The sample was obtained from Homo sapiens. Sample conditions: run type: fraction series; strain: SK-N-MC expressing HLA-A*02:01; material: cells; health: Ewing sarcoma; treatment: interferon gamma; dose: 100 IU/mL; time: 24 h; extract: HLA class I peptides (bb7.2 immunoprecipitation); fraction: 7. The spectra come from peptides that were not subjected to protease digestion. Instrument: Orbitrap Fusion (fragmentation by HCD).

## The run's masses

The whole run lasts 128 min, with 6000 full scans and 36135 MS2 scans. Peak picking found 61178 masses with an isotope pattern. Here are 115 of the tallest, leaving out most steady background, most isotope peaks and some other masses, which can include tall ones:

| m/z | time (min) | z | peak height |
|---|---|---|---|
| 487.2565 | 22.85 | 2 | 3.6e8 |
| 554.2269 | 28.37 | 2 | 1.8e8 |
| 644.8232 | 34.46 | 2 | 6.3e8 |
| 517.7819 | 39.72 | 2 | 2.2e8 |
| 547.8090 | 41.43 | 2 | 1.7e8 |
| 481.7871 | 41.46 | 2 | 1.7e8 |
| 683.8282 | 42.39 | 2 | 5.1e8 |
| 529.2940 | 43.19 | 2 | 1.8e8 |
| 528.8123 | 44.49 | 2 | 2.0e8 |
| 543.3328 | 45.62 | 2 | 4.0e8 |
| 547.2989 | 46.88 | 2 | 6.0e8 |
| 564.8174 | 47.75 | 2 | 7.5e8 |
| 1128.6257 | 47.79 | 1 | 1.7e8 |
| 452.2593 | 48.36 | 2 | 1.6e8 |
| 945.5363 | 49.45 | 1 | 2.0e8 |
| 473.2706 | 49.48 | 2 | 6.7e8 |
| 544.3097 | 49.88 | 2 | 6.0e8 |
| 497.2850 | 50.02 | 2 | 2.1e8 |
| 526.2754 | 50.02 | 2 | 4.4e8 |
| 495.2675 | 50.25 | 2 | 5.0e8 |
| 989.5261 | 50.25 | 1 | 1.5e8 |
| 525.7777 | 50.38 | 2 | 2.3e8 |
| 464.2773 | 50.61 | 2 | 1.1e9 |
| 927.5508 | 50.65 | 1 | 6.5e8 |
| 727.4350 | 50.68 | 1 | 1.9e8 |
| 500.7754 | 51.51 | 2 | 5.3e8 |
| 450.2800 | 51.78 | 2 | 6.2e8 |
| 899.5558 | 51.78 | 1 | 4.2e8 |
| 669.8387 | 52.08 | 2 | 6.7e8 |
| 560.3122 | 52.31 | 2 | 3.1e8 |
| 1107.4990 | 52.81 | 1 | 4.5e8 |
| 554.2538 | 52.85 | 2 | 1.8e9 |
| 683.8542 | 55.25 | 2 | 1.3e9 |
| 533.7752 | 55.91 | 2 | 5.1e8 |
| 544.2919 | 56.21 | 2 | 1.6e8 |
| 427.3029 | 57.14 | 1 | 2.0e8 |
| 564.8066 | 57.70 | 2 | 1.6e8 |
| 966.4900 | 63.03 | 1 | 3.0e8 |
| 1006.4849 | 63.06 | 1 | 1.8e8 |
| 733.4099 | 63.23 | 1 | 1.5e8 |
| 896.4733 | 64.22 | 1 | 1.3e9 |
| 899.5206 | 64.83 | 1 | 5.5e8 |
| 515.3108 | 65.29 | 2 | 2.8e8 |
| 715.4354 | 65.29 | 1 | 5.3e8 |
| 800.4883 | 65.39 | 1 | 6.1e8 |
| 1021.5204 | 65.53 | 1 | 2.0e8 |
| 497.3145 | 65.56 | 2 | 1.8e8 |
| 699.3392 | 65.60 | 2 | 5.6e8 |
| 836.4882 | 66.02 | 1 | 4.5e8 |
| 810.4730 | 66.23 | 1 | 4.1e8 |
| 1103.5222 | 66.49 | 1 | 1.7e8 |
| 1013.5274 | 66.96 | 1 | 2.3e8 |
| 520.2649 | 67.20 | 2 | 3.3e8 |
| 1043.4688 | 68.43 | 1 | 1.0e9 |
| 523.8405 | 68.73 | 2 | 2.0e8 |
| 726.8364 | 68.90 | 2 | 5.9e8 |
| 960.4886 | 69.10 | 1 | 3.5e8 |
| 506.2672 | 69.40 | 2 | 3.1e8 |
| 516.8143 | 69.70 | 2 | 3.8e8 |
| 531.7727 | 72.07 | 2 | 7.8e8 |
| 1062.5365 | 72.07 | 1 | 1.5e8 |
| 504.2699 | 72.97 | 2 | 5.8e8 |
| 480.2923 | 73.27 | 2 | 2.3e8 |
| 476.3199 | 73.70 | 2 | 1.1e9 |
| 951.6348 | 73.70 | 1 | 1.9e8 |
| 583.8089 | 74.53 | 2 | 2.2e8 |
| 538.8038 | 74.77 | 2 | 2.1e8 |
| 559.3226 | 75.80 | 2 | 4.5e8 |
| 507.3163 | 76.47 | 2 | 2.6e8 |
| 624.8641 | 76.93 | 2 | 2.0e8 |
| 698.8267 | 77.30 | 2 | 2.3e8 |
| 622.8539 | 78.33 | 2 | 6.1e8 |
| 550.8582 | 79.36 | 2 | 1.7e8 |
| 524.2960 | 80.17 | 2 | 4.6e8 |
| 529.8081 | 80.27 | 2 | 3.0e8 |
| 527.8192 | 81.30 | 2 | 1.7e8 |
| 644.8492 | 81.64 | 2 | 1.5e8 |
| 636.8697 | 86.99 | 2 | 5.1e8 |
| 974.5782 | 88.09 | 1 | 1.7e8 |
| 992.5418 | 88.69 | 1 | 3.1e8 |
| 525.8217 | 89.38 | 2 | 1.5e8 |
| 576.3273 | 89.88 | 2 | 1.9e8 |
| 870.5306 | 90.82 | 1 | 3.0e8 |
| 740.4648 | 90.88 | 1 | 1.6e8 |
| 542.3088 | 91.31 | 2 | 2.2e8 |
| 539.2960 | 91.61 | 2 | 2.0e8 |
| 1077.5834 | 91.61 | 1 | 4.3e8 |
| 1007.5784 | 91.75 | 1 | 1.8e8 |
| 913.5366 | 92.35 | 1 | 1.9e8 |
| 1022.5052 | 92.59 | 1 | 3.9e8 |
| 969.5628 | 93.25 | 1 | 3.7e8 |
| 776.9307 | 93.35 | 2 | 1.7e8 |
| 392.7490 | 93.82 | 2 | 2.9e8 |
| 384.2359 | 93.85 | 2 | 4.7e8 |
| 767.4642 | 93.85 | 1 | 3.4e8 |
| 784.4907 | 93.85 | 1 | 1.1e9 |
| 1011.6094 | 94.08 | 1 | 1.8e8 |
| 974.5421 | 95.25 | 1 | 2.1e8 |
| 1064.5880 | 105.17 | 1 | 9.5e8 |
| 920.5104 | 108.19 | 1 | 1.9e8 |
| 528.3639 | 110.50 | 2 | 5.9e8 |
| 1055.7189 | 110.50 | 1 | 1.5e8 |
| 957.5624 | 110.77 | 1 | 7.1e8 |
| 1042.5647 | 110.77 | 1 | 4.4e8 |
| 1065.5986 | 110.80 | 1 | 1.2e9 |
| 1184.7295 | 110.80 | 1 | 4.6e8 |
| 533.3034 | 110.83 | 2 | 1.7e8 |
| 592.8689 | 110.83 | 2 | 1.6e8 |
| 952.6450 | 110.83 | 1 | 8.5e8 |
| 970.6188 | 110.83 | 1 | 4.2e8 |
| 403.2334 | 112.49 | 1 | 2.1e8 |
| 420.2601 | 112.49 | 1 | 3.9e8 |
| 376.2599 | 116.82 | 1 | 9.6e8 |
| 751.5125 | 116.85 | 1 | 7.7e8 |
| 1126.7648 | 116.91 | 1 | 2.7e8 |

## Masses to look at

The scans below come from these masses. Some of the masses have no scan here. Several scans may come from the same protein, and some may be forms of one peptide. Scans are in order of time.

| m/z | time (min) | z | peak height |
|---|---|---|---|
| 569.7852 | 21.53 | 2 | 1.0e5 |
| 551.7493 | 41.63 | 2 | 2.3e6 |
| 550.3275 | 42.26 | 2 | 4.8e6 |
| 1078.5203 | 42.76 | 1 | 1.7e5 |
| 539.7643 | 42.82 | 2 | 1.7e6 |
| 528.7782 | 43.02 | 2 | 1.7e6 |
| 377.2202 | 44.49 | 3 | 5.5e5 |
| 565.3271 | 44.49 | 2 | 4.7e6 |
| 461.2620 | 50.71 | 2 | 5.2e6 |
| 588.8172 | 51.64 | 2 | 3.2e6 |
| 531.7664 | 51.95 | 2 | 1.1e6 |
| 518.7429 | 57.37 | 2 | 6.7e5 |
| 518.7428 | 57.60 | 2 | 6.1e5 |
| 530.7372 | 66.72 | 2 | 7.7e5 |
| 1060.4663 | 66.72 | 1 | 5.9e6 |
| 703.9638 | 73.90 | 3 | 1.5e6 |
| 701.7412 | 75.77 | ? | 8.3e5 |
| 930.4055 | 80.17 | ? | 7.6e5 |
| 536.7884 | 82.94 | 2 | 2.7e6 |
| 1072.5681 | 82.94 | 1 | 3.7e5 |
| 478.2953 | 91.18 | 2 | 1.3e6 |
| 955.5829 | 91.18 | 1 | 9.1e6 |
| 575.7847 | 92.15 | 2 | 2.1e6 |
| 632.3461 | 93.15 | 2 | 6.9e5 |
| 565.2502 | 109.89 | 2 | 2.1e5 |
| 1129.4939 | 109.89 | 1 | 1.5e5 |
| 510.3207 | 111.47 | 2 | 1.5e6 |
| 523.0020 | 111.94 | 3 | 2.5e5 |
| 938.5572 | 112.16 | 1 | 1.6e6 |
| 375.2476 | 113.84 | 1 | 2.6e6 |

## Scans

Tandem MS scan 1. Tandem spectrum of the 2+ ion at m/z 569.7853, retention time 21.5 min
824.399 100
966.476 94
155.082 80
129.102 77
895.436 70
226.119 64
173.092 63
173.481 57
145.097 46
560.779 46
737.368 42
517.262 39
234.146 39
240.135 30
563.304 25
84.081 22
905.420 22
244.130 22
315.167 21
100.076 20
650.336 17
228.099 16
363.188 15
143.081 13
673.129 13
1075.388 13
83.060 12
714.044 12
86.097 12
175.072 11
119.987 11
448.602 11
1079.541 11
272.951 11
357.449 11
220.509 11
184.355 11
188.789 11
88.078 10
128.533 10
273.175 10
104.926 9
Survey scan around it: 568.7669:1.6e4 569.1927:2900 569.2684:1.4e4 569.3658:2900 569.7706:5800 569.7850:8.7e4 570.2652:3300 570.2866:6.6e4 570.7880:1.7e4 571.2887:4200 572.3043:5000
Interpretation: ATAASSSSLEKS
Estimated probability: 0.99
Source protein: Actin, cytoplasmic 2 (ACTG1, P63261) (or a close relative)
Identified fragments: 234.146 (y2), 363.188 (y3), 563.304 (y5), 650.336 (y6), 737.368 (y7), 824.399 (y8), 895.436 (y9), 966.476 (y10), 173.092 (b2), 244.130 (b3), 315.167 (b4), 905.420 (b10), 517.262 (b11^2), 155.082 (b2-H2O), 226.119 (b3-H2O), 145.097 (a2), 560.779 (parent-H2O^2), 143.081 (int. AA), 175.072 (int. SS), 84.081 (immonium K-NH3), 86.097 (immonium L/I)

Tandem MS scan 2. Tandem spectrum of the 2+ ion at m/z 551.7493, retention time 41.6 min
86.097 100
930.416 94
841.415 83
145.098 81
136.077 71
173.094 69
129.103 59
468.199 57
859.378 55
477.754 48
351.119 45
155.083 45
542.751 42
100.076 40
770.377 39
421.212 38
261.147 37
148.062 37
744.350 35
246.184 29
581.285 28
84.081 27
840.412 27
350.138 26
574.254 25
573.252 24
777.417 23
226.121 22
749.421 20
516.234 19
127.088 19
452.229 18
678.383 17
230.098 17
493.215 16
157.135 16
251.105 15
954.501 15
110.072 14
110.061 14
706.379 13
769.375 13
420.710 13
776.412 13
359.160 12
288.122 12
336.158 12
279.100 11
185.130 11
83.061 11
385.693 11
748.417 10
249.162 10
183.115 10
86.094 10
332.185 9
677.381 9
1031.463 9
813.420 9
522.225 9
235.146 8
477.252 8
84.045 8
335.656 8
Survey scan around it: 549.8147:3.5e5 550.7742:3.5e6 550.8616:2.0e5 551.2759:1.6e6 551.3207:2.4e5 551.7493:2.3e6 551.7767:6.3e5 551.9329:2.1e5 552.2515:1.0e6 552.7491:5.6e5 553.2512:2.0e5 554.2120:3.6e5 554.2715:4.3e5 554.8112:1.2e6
Interpretation: unidentified

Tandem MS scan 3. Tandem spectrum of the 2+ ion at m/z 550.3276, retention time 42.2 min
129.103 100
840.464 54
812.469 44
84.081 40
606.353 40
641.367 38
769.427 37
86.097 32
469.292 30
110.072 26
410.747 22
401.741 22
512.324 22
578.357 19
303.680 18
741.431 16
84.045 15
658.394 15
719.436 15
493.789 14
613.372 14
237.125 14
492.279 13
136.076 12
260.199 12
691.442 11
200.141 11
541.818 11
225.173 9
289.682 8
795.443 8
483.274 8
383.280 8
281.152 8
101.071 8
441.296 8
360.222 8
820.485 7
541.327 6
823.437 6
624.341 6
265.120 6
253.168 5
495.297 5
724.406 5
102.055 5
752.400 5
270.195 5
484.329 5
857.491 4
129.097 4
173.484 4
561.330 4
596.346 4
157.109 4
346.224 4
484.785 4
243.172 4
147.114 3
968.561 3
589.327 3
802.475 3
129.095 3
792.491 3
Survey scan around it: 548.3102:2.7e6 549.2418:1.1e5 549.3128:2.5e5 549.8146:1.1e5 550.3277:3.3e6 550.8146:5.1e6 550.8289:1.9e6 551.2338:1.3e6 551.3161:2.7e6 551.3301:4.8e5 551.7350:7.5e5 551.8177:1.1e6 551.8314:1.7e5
Interpretation: RLLEEQAKL
Estimated probability: 0.99
Source protein: Citron Rho-interacting kinase (CIT, O14578)
Identified fragments: 260.199 (y2), 270.195 (b2), 383.280 (b3), 512.324 (b4), 641.367 (b5), 769.427 (b6), 840.464 (b7), 968.561 (b8), 484.785 (b8^2), 243.172 (y2-NH3), 253.168 (b2-NH3), 495.297 (b4-NH3), 624.341 (b5-NH3), 752.400 (b6-NH3), 823.437 (b7-NH3), 484.329 (a4), 613.372 (a5), 741.431 (a6), 812.469 (a7), 541.327 (parent-H2O^2), 541.818 (parent-NH3^2), 84.045 (immonium E-H2O), 84.081 (immonium K-NH3), 86.097 (immonium L/I), 101.071 (immonium Q), 102.055 (immonium E)
Probably mixed in: RLAQHITYV (2+), giving 281.152 (y2), 469.292 (b4), 606.353 (b5), 719.436 (b6), 820.485 (b7)

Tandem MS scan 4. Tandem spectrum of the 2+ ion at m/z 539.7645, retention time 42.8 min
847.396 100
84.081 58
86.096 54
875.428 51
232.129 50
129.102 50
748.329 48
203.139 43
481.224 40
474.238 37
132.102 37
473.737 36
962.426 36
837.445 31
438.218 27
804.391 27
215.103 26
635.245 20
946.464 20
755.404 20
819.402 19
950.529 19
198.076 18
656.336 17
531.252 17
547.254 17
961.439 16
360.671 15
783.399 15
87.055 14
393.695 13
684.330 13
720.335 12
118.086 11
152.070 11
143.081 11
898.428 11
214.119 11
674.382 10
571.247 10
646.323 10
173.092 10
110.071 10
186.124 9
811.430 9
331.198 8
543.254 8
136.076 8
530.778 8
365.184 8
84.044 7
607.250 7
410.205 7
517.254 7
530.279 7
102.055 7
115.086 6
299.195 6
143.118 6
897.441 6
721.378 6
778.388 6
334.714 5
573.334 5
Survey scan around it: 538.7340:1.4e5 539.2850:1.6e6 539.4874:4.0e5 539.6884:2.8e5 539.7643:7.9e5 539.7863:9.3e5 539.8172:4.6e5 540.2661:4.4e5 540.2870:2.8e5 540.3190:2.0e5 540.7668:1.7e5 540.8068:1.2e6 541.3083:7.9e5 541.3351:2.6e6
Interpretation: SM[Oxidation]DRELVNV
Estimated probability: 0.99
Source protein: G-protein coupled receptor-associated sorting protein 2 (GPRASP2, Q96D09)
Identified fragments: 118.086 (y1), 232.129 (y2), 331.198 (y3), 635.245 (b5), 748.329 (b6), 847.396 (b7), 961.439 (b8), 481.224 (b8^2), 214.119 (y2-H2O), 215.103 (y2-NH3), 571.247 (b5-CH4SO), 684.330 (b6-CH4SO), 783.399 (b7-CH4SO), 897.441 (b8-CH4SO), 607.250 (a5), 720.335 (a6), 819.402 (a7), 531.252 (parent-NH3^2), 84.044 (immonium E-H2O), 86.096 (immonium L/I), 87.055 (immonium N), 102.055 (immonium E)
Probably mixed in: KLYTGLREV (2+), giving 573.334 (y5), 674.382 (y6), 837.445 (y7), 950.529 (y8)

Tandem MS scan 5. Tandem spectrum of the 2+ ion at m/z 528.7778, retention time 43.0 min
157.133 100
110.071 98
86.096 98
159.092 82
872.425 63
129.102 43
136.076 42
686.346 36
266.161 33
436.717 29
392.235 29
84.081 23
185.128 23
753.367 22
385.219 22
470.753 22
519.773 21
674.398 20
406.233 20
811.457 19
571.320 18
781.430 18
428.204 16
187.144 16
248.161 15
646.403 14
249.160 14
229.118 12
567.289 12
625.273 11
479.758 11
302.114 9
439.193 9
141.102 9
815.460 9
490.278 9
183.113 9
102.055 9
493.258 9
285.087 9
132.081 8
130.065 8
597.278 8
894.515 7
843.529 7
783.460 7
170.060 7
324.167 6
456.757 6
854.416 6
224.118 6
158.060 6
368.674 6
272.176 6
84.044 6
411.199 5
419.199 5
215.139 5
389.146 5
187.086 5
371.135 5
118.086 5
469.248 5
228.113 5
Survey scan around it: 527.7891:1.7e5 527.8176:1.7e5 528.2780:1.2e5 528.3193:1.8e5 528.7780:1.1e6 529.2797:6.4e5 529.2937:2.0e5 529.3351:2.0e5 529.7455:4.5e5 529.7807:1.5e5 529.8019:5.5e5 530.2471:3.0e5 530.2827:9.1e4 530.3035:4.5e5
Interpretation: ALWDSVHKT
Estimated probability: 0.99
Source protein: Centromere protein L (CENPL, Q8N0S6)
Identified fragments: 248.161 (y2), 385.219 (y3), 571.320 (y5), 686.346 (y6), 872.425 (y7), 436.717 (y7^2), 493.258 (y8^2), 185.128 (b2), 469.248 (b8^2), 102.055 (y1-H2O), 854.416 (y7-H2O), 428.204 (y7-NH3^2), 157.133 (a2), 519.773 (parent-H2O^2), 266.161 (int. HK), 302.114 (int. WD), 324.167 (int. SVH), 371.135 (int. WDS-H2O), 389.146 (int. WDS), 439.193 (int. DSVH), 84.081 (immonium K-NH3), 86.096 (immonium L/I), 110.071 (immonium H), 159.092 (immonium W)
Probably mixed in: YLGRLAHEV (2+), giving 118.086 (y1), 490.278 (b4), 674.398 (b6), 781.430 (y7), 811.457 (b7), 894.515 (y8)

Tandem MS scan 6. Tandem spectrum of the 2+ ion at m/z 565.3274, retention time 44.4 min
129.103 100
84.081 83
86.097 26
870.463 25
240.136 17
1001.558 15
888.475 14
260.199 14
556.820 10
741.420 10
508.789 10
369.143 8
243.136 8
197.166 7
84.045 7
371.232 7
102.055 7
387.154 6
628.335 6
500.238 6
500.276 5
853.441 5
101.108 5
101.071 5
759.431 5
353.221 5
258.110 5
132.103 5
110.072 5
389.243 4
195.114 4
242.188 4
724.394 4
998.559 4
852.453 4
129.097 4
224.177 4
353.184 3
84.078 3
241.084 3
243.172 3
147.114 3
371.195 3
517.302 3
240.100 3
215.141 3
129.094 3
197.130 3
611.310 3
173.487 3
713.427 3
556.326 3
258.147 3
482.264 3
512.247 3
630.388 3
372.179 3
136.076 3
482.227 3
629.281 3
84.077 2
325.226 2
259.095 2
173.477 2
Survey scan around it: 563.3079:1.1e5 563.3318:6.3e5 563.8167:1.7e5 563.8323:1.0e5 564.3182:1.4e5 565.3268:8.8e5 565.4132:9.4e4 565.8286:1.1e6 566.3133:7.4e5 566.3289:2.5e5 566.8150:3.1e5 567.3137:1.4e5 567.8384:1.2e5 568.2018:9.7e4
Interpretation: KLEEQLEKI
Estimated probability: 0.99
Source protein: Citron Rho-interacting kinase (CIT, O14578)
Identified fragments: 132.103 (y1), 260.199 (y2), 389.243 (y3), 630.388 (y5), 759.431 (y6), 888.475 (y7), 1001.558 (y8), 242.188 (b2), 371.232 (b3), 500.276 (b4), 628.335 (b5), 741.420 (b6), 870.463 (b7), 998.559 (b8), 243.172 (y2-NH3), 224.177 (b2-H2O), 353.221 (b3-H2O), 482.264 (b4-H2O), 611.310 (b5-NH3), 724.394 (b6-NH3), 852.453 (b7-H2O), 853.441 (b7-NH3), 101.108 (a1), 713.427 (a6), 556.326 (parent-H2O^2), 556.820 (parent-NH3^2), 353.184 (int. EQL-H2O), 369.143 (int. EEQ-H2O), 371.195 (int. EQL), 372.179 (int. LEE), 387.154 (int. EEQ), 500.238 (int. LEEQ), 84.045 (immonium E-H2O), 84.081 (immonium K-NH3), 86.097 (immonium L/I), 101.071 (immonium Q), 102.055 (immonium E)

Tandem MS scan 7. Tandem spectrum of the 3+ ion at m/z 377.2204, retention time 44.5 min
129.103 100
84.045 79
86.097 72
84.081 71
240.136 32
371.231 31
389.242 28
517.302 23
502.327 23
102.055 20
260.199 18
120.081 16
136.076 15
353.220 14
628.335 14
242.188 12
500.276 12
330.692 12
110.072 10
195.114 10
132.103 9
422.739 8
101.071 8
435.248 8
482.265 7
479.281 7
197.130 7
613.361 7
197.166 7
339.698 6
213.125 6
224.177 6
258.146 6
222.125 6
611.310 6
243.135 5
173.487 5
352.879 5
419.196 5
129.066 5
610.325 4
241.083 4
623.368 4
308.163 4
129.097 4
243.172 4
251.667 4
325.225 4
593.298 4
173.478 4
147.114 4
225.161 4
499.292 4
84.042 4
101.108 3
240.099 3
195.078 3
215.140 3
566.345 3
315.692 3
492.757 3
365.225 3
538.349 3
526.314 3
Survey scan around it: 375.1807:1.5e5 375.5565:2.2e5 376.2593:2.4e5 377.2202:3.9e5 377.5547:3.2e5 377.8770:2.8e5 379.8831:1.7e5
The same neutral mass as scan 6, at another charge and at about the same time. The peaks in common include that scan's b2, b3, b4, b5, y1, y2 and y3.
Interpretation: KLEEQLEKI
Estimated probability: 0.99
Source protein: Citron Rho-interacting kinase (CIT, O14578)
Identified fragments: 132.103 (y1), 260.199 (y2), 389.242 (y3), 502.327 (y4), 251.667 (y4^2), 242.188 (b2), 371.231 (b3), 500.276 (b4), 628.335 (b5), 243.172 (y2-NH3), 613.361 (y5-NH3), 224.177 (b2-H2O), 225.161 (b2-NH3), 353.220 (b3-H2O), 482.265 (b4-H2O), 610.325 (b5-H2O), 611.310 (b5-NH3), 101.108 (a1), 499.292 (int. QLEK), 84.045 (immonium E-H2O), 84.081 (immonium K-NH3), 86.097 (immonium L/I), 101.071 (immonium Q), 102.055 (immonium E)

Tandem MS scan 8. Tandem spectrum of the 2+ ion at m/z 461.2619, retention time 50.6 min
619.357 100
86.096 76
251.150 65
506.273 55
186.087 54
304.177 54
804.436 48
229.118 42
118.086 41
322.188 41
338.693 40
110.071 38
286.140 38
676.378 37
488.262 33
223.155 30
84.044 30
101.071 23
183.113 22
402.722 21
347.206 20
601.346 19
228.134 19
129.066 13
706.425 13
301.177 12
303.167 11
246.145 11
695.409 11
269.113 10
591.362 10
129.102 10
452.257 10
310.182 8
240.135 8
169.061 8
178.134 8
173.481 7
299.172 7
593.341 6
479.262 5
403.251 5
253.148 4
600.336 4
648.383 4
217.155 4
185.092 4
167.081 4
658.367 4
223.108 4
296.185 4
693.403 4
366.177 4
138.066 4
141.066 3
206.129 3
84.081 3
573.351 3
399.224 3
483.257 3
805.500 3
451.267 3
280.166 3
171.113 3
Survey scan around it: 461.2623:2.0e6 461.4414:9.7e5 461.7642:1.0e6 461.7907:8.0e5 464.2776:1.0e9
Interpretation: HLSLPAGQV
Estimated probability: 0.99
Source protein: Hyccin 2 (HYCC2, Q8IXS8)
Identified fragments: 118.086 (y1), 246.145 (y2), 303.167 (y3), 251.150 (b2), 451.267 (b4), 619.357 (b6), 310.182 (b6^2), 676.378 (b7), 338.693 (b7^2), 804.436 (b8), 402.722 (b8^2), 228.134 (y2-H2O), 229.118 (y2-NH3), 286.140 (y3-NH3), 601.346 (b6-H2O), 301.177 (b6-H2O^2), 658.367 (b7-H2O), 223.155 (a2), 591.362 (a6), 648.383 (a7), 452.257 (parent-H2O^2), 129.066 (int. AG), 186.087 (int. GQ), 84.044 (immonium Q-NH3), 86.096 (immonium L/I), 101.071 (immonium Q), 110.071 (immonium H)

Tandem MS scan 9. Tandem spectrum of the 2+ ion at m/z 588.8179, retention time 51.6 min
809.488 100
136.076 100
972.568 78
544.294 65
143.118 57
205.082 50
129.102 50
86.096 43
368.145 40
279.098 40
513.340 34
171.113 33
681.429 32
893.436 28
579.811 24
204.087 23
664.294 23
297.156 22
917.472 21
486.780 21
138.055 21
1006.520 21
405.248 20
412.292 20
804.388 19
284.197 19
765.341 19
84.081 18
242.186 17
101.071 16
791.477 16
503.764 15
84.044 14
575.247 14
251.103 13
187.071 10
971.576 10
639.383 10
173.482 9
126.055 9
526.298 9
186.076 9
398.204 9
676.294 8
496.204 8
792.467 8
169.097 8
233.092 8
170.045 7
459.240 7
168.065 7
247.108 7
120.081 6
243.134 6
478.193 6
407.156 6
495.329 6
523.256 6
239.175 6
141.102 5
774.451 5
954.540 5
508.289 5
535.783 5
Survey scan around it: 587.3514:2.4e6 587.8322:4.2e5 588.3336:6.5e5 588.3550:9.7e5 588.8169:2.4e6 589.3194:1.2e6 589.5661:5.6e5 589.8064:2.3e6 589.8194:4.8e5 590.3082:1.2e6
Interpretation: GLLKTPAQYDA
Estimated probability: 0.99
Source protein: Annexin A2 (ANXA2, P07355) (or a close relative)
Identified fragments: 205.082 (y2), 368.145 (y3), 496.204 (y4), 664.294 (y6), 765.341 (y7), 893.436 (y8), 1006.520 (y9), 503.764 (y9^2), 171.113 (b2), 284.197 (b3), 412.292 (b4), 513.340 (b5), 681.429 (b7), 809.488 (b8), 405.248 (b8^2), 486.780 (b9^2), 544.294 (b10^2), 187.071 (y2-H2O), 478.193 (y4-H2O), 495.329 (b5-H2O), 791.477 (b8-H2O), 792.467 (b8-NH3), 954.540 (b9-H2O), 535.783 (b10-NH3^2), 143.118 (a2), 579.811 (parent-H2O^2), 141.102 (int. PA-CO), 169.097 (int. PA), 242.186 (int. LK), 251.103 (int. YD-CO), 279.098 (int. YD), 297.156 (int. PAQ), 398.204 (int. TPAQ), 407.156 (int. QYD), 575.247 (int. PAQYD), 84.044 (immonium Q-NH3), 84.081 (immonium K-NH3), 86.096 (immonium L/I), 101.071 (immonium Q), 136.076 (immonium Y)

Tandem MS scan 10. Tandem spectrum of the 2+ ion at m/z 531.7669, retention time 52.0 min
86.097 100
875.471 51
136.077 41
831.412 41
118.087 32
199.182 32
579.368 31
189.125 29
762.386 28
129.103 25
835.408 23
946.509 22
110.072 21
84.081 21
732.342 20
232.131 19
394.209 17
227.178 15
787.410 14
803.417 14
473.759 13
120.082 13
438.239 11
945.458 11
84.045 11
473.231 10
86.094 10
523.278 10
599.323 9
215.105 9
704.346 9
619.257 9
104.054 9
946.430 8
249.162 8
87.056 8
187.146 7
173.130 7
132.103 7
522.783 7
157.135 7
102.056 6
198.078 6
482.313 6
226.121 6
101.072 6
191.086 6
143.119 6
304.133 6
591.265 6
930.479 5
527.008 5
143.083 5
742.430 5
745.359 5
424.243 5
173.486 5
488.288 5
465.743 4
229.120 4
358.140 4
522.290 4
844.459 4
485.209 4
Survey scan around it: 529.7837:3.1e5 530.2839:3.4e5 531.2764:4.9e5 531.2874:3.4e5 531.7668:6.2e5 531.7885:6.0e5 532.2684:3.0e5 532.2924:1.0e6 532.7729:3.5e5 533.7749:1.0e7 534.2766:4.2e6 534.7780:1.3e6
Compared with scan 4, this peptide measures about 16.00 Da lighter. Recurring here: that scan's y1 and y2. Moved by the same mass, divided by the ion's charge: scan 4's b5 to 619.257, b6 to 732.342, b7 to 831.412, b8 to 945.458, b8^2 to 473.231.
Interpretation: SMDRELVNV
Estimated probability: 0.99
Source protein: G-protein coupled receptor-associated sorting protein 2 (GPRASP2, Q96D09)
Identified fragments: 118.087 (y1), 232.131 (y2), 844.459 (y7), 619.257 (b5), 732.342 (b6), 831.412 (b7), 945.458 (b8), 473.231 (b8^2), 215.105 (y2-NH3), 191.086 (a2), 591.265 (a5), 704.346 (a6), 803.417 (a7), 84.045 (immonium E-H2O), 86.097 (immonium L/I), 87.056 (immonium N), 102.056 (immonium E), 104.054 (immonium M)

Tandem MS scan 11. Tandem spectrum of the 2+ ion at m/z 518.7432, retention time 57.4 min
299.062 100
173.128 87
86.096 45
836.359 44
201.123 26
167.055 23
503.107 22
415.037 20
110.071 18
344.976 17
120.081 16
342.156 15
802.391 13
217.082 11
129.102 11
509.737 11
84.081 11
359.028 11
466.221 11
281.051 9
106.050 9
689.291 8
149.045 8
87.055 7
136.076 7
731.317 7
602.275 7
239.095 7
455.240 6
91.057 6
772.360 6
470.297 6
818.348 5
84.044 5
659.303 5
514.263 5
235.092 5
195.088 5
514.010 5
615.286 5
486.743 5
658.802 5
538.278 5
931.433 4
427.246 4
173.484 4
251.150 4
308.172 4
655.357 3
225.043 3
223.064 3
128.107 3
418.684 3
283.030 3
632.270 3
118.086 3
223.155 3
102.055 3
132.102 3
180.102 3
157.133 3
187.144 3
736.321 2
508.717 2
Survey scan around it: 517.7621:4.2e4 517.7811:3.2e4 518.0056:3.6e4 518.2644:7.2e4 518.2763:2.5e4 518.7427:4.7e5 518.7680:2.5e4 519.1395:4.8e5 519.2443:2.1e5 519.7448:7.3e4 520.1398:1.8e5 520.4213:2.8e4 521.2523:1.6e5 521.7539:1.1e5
Interpretation: SLFGHLM[Oxidation]ES
Estimated probability: 0.99
Source protein: Ubiquitin carboxyl-terminal hydrolase 24 (USP24, Q9UPU5)
Identified fragments: 106.050 (y1), 235.092 (y2), 632.270 (y5), 689.291 (y6), 836.359 (y7), 418.684 (y7^2), 201.123 (b2), 655.357 (b6), 802.391 (b7), 931.433 (b8), 466.221 (b8^2), 217.082 (y2-H2O), 772.360 (y7-CH4SO), 818.348 (y7-H2O), 173.128 (a2), 486.743 (parent-CH4SO^2), 509.737 (parent-H2O^2), 195.088 (int. GH), 223.155 (int. HL-CO), 251.150 (int. HL), 308.172 (int. GHL), 342.156 (int. FGH), 455.240 (int. LFGH), 84.044 (immonium E-H2O), 86.096 (immonium L/I), 102.055 (immonium E), 110.071 (immonium H), 120.081 (immonium F)

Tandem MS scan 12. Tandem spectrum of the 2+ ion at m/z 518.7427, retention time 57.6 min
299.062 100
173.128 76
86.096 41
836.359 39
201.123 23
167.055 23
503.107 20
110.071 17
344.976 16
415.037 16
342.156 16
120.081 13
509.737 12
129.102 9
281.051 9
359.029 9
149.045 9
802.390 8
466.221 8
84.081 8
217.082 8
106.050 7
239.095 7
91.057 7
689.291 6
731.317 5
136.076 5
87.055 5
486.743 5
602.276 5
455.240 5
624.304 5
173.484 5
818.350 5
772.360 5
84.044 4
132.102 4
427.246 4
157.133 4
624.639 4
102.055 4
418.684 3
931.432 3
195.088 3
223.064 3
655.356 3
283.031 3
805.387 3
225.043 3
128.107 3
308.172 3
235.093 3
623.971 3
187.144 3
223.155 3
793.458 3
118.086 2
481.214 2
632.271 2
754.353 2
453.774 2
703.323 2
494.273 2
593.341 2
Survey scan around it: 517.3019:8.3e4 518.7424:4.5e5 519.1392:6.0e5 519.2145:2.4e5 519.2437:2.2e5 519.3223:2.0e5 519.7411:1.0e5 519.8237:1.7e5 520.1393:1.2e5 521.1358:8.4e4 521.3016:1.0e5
The same precursor as scan 11 and at about the same time. Shared peaks include that scan's b8, b8^2, y1, y2, y5, y6, y7 and y7^2.
Interpretation: SLFGHLM[Oxidation]ES
Estimated probability: 0.99
Source protein: Ubiquitin carboxyl-terminal hydrolase 24 (USP24, Q9UPU5)
Identified fragments: 106.050 (y1), 235.093 (y2), 632.271 (y5), 689.291 (y6), 836.359 (y7), 418.684 (y7^2), 201.123 (b2), 655.356 (b6), 802.390 (b7), 931.432 (b8), 466.221 (b8^2), 217.082 (y2-H2O), 772.360 (y7-CH4SO), 818.350 (y7-H2O), 173.128 (a2), 486.743 (parent-CH4SO^2), 509.737 (parent-H2O^2), 195.088 (int. GH), 308.172 (int. GHL), 342.156 (int. FGH), 455.240 (int. LFGH), 84.044 (immonium E-H2O), 86.096 (immonium L/I), 102.055 (immonium E), 110.071 (immonium H), 120.081 (immonium F)

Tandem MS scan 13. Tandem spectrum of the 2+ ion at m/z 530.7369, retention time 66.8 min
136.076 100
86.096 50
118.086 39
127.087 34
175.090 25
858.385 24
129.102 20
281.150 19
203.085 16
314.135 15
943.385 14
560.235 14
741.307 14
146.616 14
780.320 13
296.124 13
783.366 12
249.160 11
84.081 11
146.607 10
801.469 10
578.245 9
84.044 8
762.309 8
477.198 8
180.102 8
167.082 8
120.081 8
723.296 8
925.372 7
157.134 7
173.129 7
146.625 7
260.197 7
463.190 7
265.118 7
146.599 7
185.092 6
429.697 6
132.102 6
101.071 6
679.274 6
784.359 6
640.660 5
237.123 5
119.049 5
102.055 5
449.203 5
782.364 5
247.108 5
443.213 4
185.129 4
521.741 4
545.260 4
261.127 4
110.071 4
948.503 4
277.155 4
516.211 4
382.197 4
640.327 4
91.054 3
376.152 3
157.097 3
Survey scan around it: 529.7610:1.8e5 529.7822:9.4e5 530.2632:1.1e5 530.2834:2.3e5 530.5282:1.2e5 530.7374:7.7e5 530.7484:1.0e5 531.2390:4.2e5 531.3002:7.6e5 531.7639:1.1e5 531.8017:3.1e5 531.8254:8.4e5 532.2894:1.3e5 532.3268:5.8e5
Interpretation: AMPSEYTYV
Estimated probability: 0.99
Source protein: Lactosylceramide alpha-2,3-sialyltransferase (ST3GAL5, Q9UNP4)
Identified fragments: 118.086 (y1), 281.150 (y2), 382.197 (y3), 545.260 (y4), 858.385 (y7), 203.085 (b2), 516.211 (b5), 679.274 (b6), 780.320 (b7), 943.385 (b8), 762.309 (b7-H2O), 925.372 (b8-H2O), 175.090 (a2), 296.124 (int. PSE-H2O), 314.135 (int. PSE), 477.198 (int. PSEY), 578.245 (int. PSEYT), 741.307 (int. PSEYTY), 84.044 (immonium E-H2O), 102.055 (immonium E), 136.076 (immonium Y)

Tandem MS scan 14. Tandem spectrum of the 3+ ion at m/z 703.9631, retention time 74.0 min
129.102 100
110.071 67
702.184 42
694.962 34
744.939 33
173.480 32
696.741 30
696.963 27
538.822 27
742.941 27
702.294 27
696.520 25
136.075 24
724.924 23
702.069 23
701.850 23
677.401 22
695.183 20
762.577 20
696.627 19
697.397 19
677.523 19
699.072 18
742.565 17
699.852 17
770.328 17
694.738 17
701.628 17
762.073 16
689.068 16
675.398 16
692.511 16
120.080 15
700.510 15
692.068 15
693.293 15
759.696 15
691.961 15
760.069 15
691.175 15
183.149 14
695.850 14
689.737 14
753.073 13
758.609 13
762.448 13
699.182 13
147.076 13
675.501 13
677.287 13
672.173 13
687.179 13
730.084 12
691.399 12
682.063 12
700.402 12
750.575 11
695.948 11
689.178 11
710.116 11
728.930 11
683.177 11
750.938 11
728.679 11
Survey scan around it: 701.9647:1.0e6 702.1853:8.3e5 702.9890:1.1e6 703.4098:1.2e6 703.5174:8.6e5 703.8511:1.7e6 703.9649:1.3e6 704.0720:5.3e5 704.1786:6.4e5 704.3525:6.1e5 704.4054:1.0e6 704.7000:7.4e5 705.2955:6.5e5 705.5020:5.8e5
Interpretation: none found

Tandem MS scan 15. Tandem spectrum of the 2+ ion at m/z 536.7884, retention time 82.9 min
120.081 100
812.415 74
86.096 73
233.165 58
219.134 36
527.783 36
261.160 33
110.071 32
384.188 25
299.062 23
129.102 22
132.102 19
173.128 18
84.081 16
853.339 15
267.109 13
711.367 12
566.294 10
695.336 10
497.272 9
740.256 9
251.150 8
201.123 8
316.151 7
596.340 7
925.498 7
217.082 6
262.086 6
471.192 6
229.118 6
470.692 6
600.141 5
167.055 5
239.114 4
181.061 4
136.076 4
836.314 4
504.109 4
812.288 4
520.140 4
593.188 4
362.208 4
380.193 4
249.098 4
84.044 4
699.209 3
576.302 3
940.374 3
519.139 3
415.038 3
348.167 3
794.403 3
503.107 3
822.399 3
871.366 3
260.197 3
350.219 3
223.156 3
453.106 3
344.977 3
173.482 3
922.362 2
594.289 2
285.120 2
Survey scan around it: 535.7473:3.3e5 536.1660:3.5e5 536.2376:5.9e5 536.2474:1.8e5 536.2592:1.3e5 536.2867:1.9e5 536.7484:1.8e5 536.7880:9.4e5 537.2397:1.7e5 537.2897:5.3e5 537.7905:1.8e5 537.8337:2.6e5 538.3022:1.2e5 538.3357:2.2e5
Interpretation: FLTDVLHEV
Estimated probability: 0.99
Source protein: Thyrotropin-releasing hormone-degrading ectoenzyme (TRHDE, Q9UKU6)
Identified fragments: 384.188 (y3), 497.272 (y4), 596.340 (y5), 711.367 (y6), 812.415 (y7), 925.498 (y8), 261.160 (b2), 362.208 (b3), 576.302 (b5), 229.118 (y2-H2O), 794.403 (y7-H2O), 233.165 (a2), 527.783 (parent-H2O^2), 217.082 (int. TD), 223.156 (int. LH-CO), 239.114 (int. HE-CO), 249.098 (int. HE-H2O), 251.150 (int. LH), 267.109 (int. HE), 316.151 (int. TDV), 350.219 (int. VLH), 380.193 (int. LHE), 84.044 (immonium E-H2O), 86.096 (immonium L/I), 110.071 (immonium H), 120.081 (immonium F)
Probably mixed in: NM[Oxidation]SDEFISL (2+), giving 132.102 (y1), 219.134 (y2), 262.086 (b2), 593.188 (b5), 740.256 (b6), 853.339 (b7), 940.374 (b8)

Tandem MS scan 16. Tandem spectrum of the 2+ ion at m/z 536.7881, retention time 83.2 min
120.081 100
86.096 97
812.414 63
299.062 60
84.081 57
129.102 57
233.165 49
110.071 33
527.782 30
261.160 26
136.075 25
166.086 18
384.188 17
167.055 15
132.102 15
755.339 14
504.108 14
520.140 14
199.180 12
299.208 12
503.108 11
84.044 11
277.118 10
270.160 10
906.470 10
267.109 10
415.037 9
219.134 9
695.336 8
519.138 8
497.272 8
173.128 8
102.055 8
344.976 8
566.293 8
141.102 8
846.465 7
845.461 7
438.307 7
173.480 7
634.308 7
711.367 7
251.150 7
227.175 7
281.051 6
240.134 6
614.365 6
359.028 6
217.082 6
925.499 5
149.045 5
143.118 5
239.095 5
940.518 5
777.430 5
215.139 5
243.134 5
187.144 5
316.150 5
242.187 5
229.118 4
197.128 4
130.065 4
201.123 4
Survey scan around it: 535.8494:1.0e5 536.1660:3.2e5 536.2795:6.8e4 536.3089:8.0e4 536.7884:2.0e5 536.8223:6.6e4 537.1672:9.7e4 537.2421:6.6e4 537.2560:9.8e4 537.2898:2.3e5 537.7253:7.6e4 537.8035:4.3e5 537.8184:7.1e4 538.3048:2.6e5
Same precursor as scan 15 and at about the same time. Shared peaks include scan 15's b2, y3, y4, y6, y7 and y8.
Interpretation: FLTDVLHEV
Estimated probability: 0.99
Source protein: Thyrotropin-releasing hormone-degrading ectoenzyme (TRHDE, Q9UKU6)
Identified fragments: 384.188 (y3), 497.272 (y4), 711.367 (y6), 812.414 (y7), 925.499 (y8), 261.160 (b2), 229.118 (y2-H2O), 240.134 (y4-H2O^2), 233.165 (a2), 527.782 (parent-H2O^2), 187.144 (int. LT-CO), 197.128 (int. LT-H2O), 215.139 (int. LT), 217.082 (int. TD), 251.150 (int. LH), 267.109 (int. HE), 316.150 (int. TDV), 84.044 (immonium E-H2O), 86.096 (immonium L/I), 102.055 (immonium E), 110.071 (immonium H), 120.081 (immonium F)

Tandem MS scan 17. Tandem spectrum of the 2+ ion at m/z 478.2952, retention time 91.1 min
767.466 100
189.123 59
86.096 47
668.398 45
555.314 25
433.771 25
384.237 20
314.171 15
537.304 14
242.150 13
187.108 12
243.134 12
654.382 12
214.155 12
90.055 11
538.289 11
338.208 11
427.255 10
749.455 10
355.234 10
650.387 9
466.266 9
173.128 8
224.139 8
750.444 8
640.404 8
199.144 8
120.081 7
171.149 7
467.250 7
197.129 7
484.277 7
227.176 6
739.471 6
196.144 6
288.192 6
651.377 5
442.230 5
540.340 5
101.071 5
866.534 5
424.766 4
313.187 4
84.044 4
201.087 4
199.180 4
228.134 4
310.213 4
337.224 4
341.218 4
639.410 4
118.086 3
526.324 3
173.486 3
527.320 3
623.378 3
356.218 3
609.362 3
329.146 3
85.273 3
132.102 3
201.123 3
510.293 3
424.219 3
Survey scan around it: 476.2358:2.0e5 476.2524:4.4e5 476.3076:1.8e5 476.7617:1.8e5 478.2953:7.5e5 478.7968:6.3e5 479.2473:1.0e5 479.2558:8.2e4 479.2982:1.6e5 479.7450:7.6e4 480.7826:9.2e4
Interpretation: QLLEAIVVA
Estimated probability: 0.99
Source protein: Protein polybromo-1 (PBRM1, Q86U86)
Identified fragments: 90.055 (y1), 189.123 (y2), 288.192 (y3), 242.150 (b2), 355.234 (b3), 484.277 (b4), 555.314 (b5), 668.398 (b6), 767.466 (b7), 866.534 (b8), 224.139 (b2-H2O), 337.224 (b3-H2O), 338.208 (b3-NH3), 466.266 (b4-H2O), 467.250 (b4-NH3), 537.304 (b5-H2O), 538.289 (b5-NH3), 650.387 (b6-H2O), 651.377 (b6-NH3), 749.455 (b7-H2O), 750.444 (b7-NH3), 101.071 (a1), 214.155 (a2), 527.320 (a5), 640.404 (a6), 739.471 (a7), 171.149 (int. VV-CO), 199.144 (int. VV), 199.180 (int. LL-CO), 201.087 (int. EA), 227.176 (int. LL), 243.134 (int. LE), 314.171 (int. LEA), 356.218 (int. LLE), 427.255 (int. LLEA), 84.044 (immonium E-H2O), 86.096 (immonium L/I)

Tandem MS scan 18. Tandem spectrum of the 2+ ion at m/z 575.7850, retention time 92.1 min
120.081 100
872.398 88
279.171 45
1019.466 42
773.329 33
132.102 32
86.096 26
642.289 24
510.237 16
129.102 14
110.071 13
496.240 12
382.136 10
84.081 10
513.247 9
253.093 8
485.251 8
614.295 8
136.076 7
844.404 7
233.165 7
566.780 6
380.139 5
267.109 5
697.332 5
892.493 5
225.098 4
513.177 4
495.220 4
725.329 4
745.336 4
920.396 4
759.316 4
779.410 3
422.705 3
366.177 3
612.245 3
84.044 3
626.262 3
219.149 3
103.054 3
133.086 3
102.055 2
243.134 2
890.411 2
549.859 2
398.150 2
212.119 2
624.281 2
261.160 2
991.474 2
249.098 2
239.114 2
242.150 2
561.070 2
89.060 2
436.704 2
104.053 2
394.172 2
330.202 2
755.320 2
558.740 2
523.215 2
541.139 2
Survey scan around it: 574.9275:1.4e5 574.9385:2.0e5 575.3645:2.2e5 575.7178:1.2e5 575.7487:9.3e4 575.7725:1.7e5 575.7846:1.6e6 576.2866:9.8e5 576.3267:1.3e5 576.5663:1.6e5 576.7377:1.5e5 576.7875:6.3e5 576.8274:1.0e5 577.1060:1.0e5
Interpretation: FLDHEMVFL
Estimated probability: 0.99
Source protein: Mediator of RNA polymerase II transcription subunit 18 (MED18, Q9BUE0)
Identified fragments: 132.102 (y1), 279.171 (y2), 890.411 (y7), 261.160 (b2), 513.247 (b4), 642.289 (b5), 773.329 (b6), 872.398 (b7), 436.704 (b7^2), 1019.466 (b8), 510.237 (b8^2), 624.281 (b5-H2O), 755.320 (b6-H2O), 233.165 (a2), 485.251 (a4), 614.295 (a5), 745.336 (a6), 844.404 (a7), 991.474 (a8), 566.780 (parent-H2O^2), 225.098 (int. DH-CO), 239.114 (int. HE-CO), 249.098 (int. HE-H2O), 253.093 (int. DH), 267.109 (int. HE), 366.177 (int. LDH), 380.139 (int. HEM-H2O), 382.136 (int. DHE), 398.150 (int. HEM), 495.220 (int. LDHE), 513.177 (int. DHEM), 84.044 (immonium E-H2O), 86.096 (immonium L/I), 102.055 (immonium E), 104.053 (immonium M), 110.071 (immonium H), 120.081 (immonium F)

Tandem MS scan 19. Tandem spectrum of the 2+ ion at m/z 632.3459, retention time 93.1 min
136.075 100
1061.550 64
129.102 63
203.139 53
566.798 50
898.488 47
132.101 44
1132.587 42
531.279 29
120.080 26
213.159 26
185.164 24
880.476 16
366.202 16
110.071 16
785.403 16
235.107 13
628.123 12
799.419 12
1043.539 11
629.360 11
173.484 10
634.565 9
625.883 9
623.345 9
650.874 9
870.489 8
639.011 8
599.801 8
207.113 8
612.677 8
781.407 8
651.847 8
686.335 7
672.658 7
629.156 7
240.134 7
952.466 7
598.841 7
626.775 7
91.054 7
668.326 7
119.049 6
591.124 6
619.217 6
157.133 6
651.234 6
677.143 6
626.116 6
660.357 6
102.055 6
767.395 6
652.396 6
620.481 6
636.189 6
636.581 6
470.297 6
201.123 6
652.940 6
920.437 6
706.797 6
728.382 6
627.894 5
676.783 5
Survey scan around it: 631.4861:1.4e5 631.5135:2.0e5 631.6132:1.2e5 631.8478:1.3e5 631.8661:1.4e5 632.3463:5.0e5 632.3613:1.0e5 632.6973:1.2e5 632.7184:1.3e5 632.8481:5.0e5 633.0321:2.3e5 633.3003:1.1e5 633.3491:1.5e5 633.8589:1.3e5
Interpretation: VLVGTEEGLYAL
Estimated probability: 0.99
Source protein: Citron Rho-interacting kinase (CIT, O14578)
Identified fragments: 132.101 (y1), 203.139 (y2), 366.202 (y3), 952.466 (y9), 213.159 (b2), 470.297 (b5), 728.382 (b7), 785.403 (b8), 898.488 (b9), 1061.550 (b10), 1132.587 (b11), 767.395 (b8-H2O), 880.476 (b9-H2O), 1043.539 (b10-H2O), 185.164 (a2), 870.489 (a9), 623.345 (parent-H2O^2), 207.113 (int. YA-CO), 235.107 (int. YA), 102.055 (immonium E), 136.075 (immonium Y)

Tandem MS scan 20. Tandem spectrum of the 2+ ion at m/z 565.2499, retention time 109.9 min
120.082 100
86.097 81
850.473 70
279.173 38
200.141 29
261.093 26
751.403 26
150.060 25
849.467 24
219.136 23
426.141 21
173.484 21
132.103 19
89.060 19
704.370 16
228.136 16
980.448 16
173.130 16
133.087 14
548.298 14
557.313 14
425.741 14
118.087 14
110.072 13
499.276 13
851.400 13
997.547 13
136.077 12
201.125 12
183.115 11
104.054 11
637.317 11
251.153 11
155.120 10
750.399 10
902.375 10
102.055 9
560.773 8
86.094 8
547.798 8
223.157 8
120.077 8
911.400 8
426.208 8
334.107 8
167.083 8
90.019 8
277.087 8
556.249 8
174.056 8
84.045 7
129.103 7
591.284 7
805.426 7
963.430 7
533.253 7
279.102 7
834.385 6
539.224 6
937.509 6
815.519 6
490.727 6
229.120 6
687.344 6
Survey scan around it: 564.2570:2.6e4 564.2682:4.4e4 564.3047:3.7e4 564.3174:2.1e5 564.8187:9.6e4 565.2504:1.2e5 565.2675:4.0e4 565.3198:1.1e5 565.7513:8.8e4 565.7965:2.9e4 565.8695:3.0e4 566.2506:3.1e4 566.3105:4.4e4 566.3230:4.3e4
Interpretation: NLTDFLM[Oxidation]EM
Estimated probability: 0.99
Source protein: Mediator of RNA polymerase II transcription subunit 18 (MED18, Q9BUE0)
Identified fragments: 150.060 (y1), 279.102 (y2), 426.141 (y3), 539.224 (y4), 902.375 (y7), 228.136 (b2), 591.284 (b5), 704.370 (b6), 851.400 (b7), 980.448 (b8), 261.093 (y2-H2O), 426.208 (b4-H2O), 687.344 (b6-NH3), 834.385 (b7-NH3), 963.430 (b8-NH3), 200.141 (a2), 533.253 (parent-CH4SO^2), 556.249 (parent-H2O^2), 277.087 (int. M[Oxidation]E), 84.045 (immonium E-H2O), 86.097 (immonium L/I), 102.055 (immonium E), 104.054 (immonium M), 120.082 (immonium F)

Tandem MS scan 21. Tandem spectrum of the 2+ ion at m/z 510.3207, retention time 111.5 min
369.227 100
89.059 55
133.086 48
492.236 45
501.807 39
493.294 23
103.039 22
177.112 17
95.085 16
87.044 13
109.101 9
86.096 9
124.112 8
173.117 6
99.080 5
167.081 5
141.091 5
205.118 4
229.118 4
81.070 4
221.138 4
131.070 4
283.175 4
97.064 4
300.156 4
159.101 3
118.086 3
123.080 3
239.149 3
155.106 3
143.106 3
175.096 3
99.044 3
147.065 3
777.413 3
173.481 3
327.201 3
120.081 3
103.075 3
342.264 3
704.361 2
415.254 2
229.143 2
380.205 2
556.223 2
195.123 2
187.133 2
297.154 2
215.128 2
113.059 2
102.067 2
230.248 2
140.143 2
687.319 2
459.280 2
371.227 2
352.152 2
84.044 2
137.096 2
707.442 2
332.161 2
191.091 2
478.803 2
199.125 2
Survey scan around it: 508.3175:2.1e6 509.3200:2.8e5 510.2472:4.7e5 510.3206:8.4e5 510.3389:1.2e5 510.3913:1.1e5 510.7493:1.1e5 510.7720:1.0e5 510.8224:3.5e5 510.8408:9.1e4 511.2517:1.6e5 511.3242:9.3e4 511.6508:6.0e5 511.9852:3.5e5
Interpretation: unknown

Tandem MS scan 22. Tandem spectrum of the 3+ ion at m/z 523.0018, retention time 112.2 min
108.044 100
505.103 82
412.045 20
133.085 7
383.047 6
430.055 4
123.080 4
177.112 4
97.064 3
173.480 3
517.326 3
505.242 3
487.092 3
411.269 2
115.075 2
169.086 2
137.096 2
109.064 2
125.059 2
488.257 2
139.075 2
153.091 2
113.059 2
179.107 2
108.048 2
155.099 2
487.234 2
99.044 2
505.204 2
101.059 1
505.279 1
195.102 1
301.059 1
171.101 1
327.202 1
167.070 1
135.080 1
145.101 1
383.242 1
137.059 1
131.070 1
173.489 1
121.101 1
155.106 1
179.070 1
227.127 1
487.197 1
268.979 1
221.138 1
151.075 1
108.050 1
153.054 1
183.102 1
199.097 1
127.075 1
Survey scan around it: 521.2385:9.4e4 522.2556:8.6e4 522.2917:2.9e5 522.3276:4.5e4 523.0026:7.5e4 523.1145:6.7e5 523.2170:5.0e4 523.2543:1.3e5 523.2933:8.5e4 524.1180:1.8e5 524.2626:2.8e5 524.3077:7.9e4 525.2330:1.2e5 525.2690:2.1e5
Interpretation: no reliable match

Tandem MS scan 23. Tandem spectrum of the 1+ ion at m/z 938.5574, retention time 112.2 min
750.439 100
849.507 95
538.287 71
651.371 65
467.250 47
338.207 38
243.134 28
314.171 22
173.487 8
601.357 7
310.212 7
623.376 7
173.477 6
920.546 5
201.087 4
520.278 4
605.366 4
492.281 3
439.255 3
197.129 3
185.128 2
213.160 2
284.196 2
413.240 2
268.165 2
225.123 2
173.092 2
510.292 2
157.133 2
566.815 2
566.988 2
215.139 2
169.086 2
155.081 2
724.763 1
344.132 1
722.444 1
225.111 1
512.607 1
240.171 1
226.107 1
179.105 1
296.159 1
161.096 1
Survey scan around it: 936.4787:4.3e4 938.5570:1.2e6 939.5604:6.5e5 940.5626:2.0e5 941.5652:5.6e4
Compared with scan 17, this peptide measures about 17.03 Da lighter. Shifted by that mass: scan 17's b2 to 225.123, b3 to 338.207, b4 to 467.250, b5 to 538.287, b6 to 651.371.
Interpretation: [Gln->pyro-Glu]-QLLEAIVVA
Estimated probability: 0.99
Source protein: Protein polybromo-1 (PBRM1, Q86U86)
Identified fragments: 601.357 (y6), 225.123 (b2), 338.207 (b3), 467.250 (b4), 538.287 (b5), 651.371 (b6), 750.439 (b7), 849.507 (b8), 520.278 (b5-H2O), 197.129 (a2), 310.212 (a3), 439.255 (a4), 510.292 (a5), 623.376 (a6), 722.444 (a7), 920.546 (parent-H2O), 157.133 (int. AI-CO), 173.092 (int. EA-CO), 185.128 (int. AI), 201.087 (int. EA), 213.160 (int. IV), 215.139 (int. LE-CO), 243.134 (int. LE), 284.196 (int. AIV), 296.159 (int. LEA-H2O), 314.171 (int. LEA), 413.240 (int. EAIV)

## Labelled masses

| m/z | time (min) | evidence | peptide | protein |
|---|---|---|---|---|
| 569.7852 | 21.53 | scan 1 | ATAASSSSLEKS | ACTG1 (or a close relative) |
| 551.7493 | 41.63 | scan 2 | unassigned | - |
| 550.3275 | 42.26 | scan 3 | RLLEEQAKL | CIT |
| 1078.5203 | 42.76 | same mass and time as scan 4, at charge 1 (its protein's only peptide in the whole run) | SM[Oxidation]DRELVNV | GPRASP2 (rests on one peptide) |
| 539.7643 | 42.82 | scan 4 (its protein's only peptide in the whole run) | SM[Oxidation]DRELVNV | GPRASP2 (rests on one peptide) |
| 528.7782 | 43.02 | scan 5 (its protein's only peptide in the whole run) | ALWDSVHKT | CENPL (rests on one peptide) |
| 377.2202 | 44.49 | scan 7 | KLEEQLEKI | CIT |
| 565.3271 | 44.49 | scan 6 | KLEEQLEKI | CIT |
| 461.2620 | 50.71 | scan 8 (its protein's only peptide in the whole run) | HLSLPAGQV | HYCC2 (rests on one peptide) |
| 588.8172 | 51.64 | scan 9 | GLLKTPAQYDA | ANXA2 (or a close relative) |
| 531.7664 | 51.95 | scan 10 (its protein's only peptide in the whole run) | SMDRELVNV | GPRASP2 (rests on one peptide) |
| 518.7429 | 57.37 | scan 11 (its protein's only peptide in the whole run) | SLFGHLM[Oxidation]ES | USP24 (rests on one peptide) |
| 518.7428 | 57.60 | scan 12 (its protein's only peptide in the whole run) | SLFGHLM[Oxidation]ES | USP24 (rests on one peptide) |
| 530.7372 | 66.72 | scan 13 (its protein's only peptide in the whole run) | AMPSEYTYV | ST3GAL5 (rests on one peptide) |
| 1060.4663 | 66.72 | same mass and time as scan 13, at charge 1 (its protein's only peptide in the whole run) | AMPSEYTYV | ST3GAL5 (rests on one peptide) |
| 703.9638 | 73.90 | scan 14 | unassigned | - |
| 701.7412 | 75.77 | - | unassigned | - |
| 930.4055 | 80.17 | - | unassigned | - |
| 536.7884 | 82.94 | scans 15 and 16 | FLTDVLHEV | TRHDE |
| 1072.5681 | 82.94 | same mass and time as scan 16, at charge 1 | FLTDVLHEV | TRHDE |
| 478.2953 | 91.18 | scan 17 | QLLEAIVVA | PBRM1 |
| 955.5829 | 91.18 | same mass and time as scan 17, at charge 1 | QLLEAIVVA | PBRM1 |
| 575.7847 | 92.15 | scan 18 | FLDHEMVFL | MED18 |
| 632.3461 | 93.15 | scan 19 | VLVGTEEGLYAL | CIT |
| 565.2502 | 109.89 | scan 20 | NLTDFLM[Oxidation]EM | MED18 |
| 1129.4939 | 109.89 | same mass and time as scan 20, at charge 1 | NLTDFLM[Oxidation]EM | MED18 |
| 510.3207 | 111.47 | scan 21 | unassigned | - |
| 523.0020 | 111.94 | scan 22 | unassigned | - |
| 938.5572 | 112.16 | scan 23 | [Gln->pyro-Glu]-QLLEAIVVA | PBRM1 |
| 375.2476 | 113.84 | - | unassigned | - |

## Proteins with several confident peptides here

- Scans 3, 6, 7 and 19: 3 peptides of Citron Rho-interacting kinase (CIT, O14578). These scans cover residues 832-840, 1151-1159 and 1605-1616 of its 2027 residues.
- Scans 18 and 20: 2 peptides of Mediator of RNA polymerase II transcription subunit 18 (MED18, Q9BUE0). These scans cover residues 51-59 and 113-121 of its 208 residues.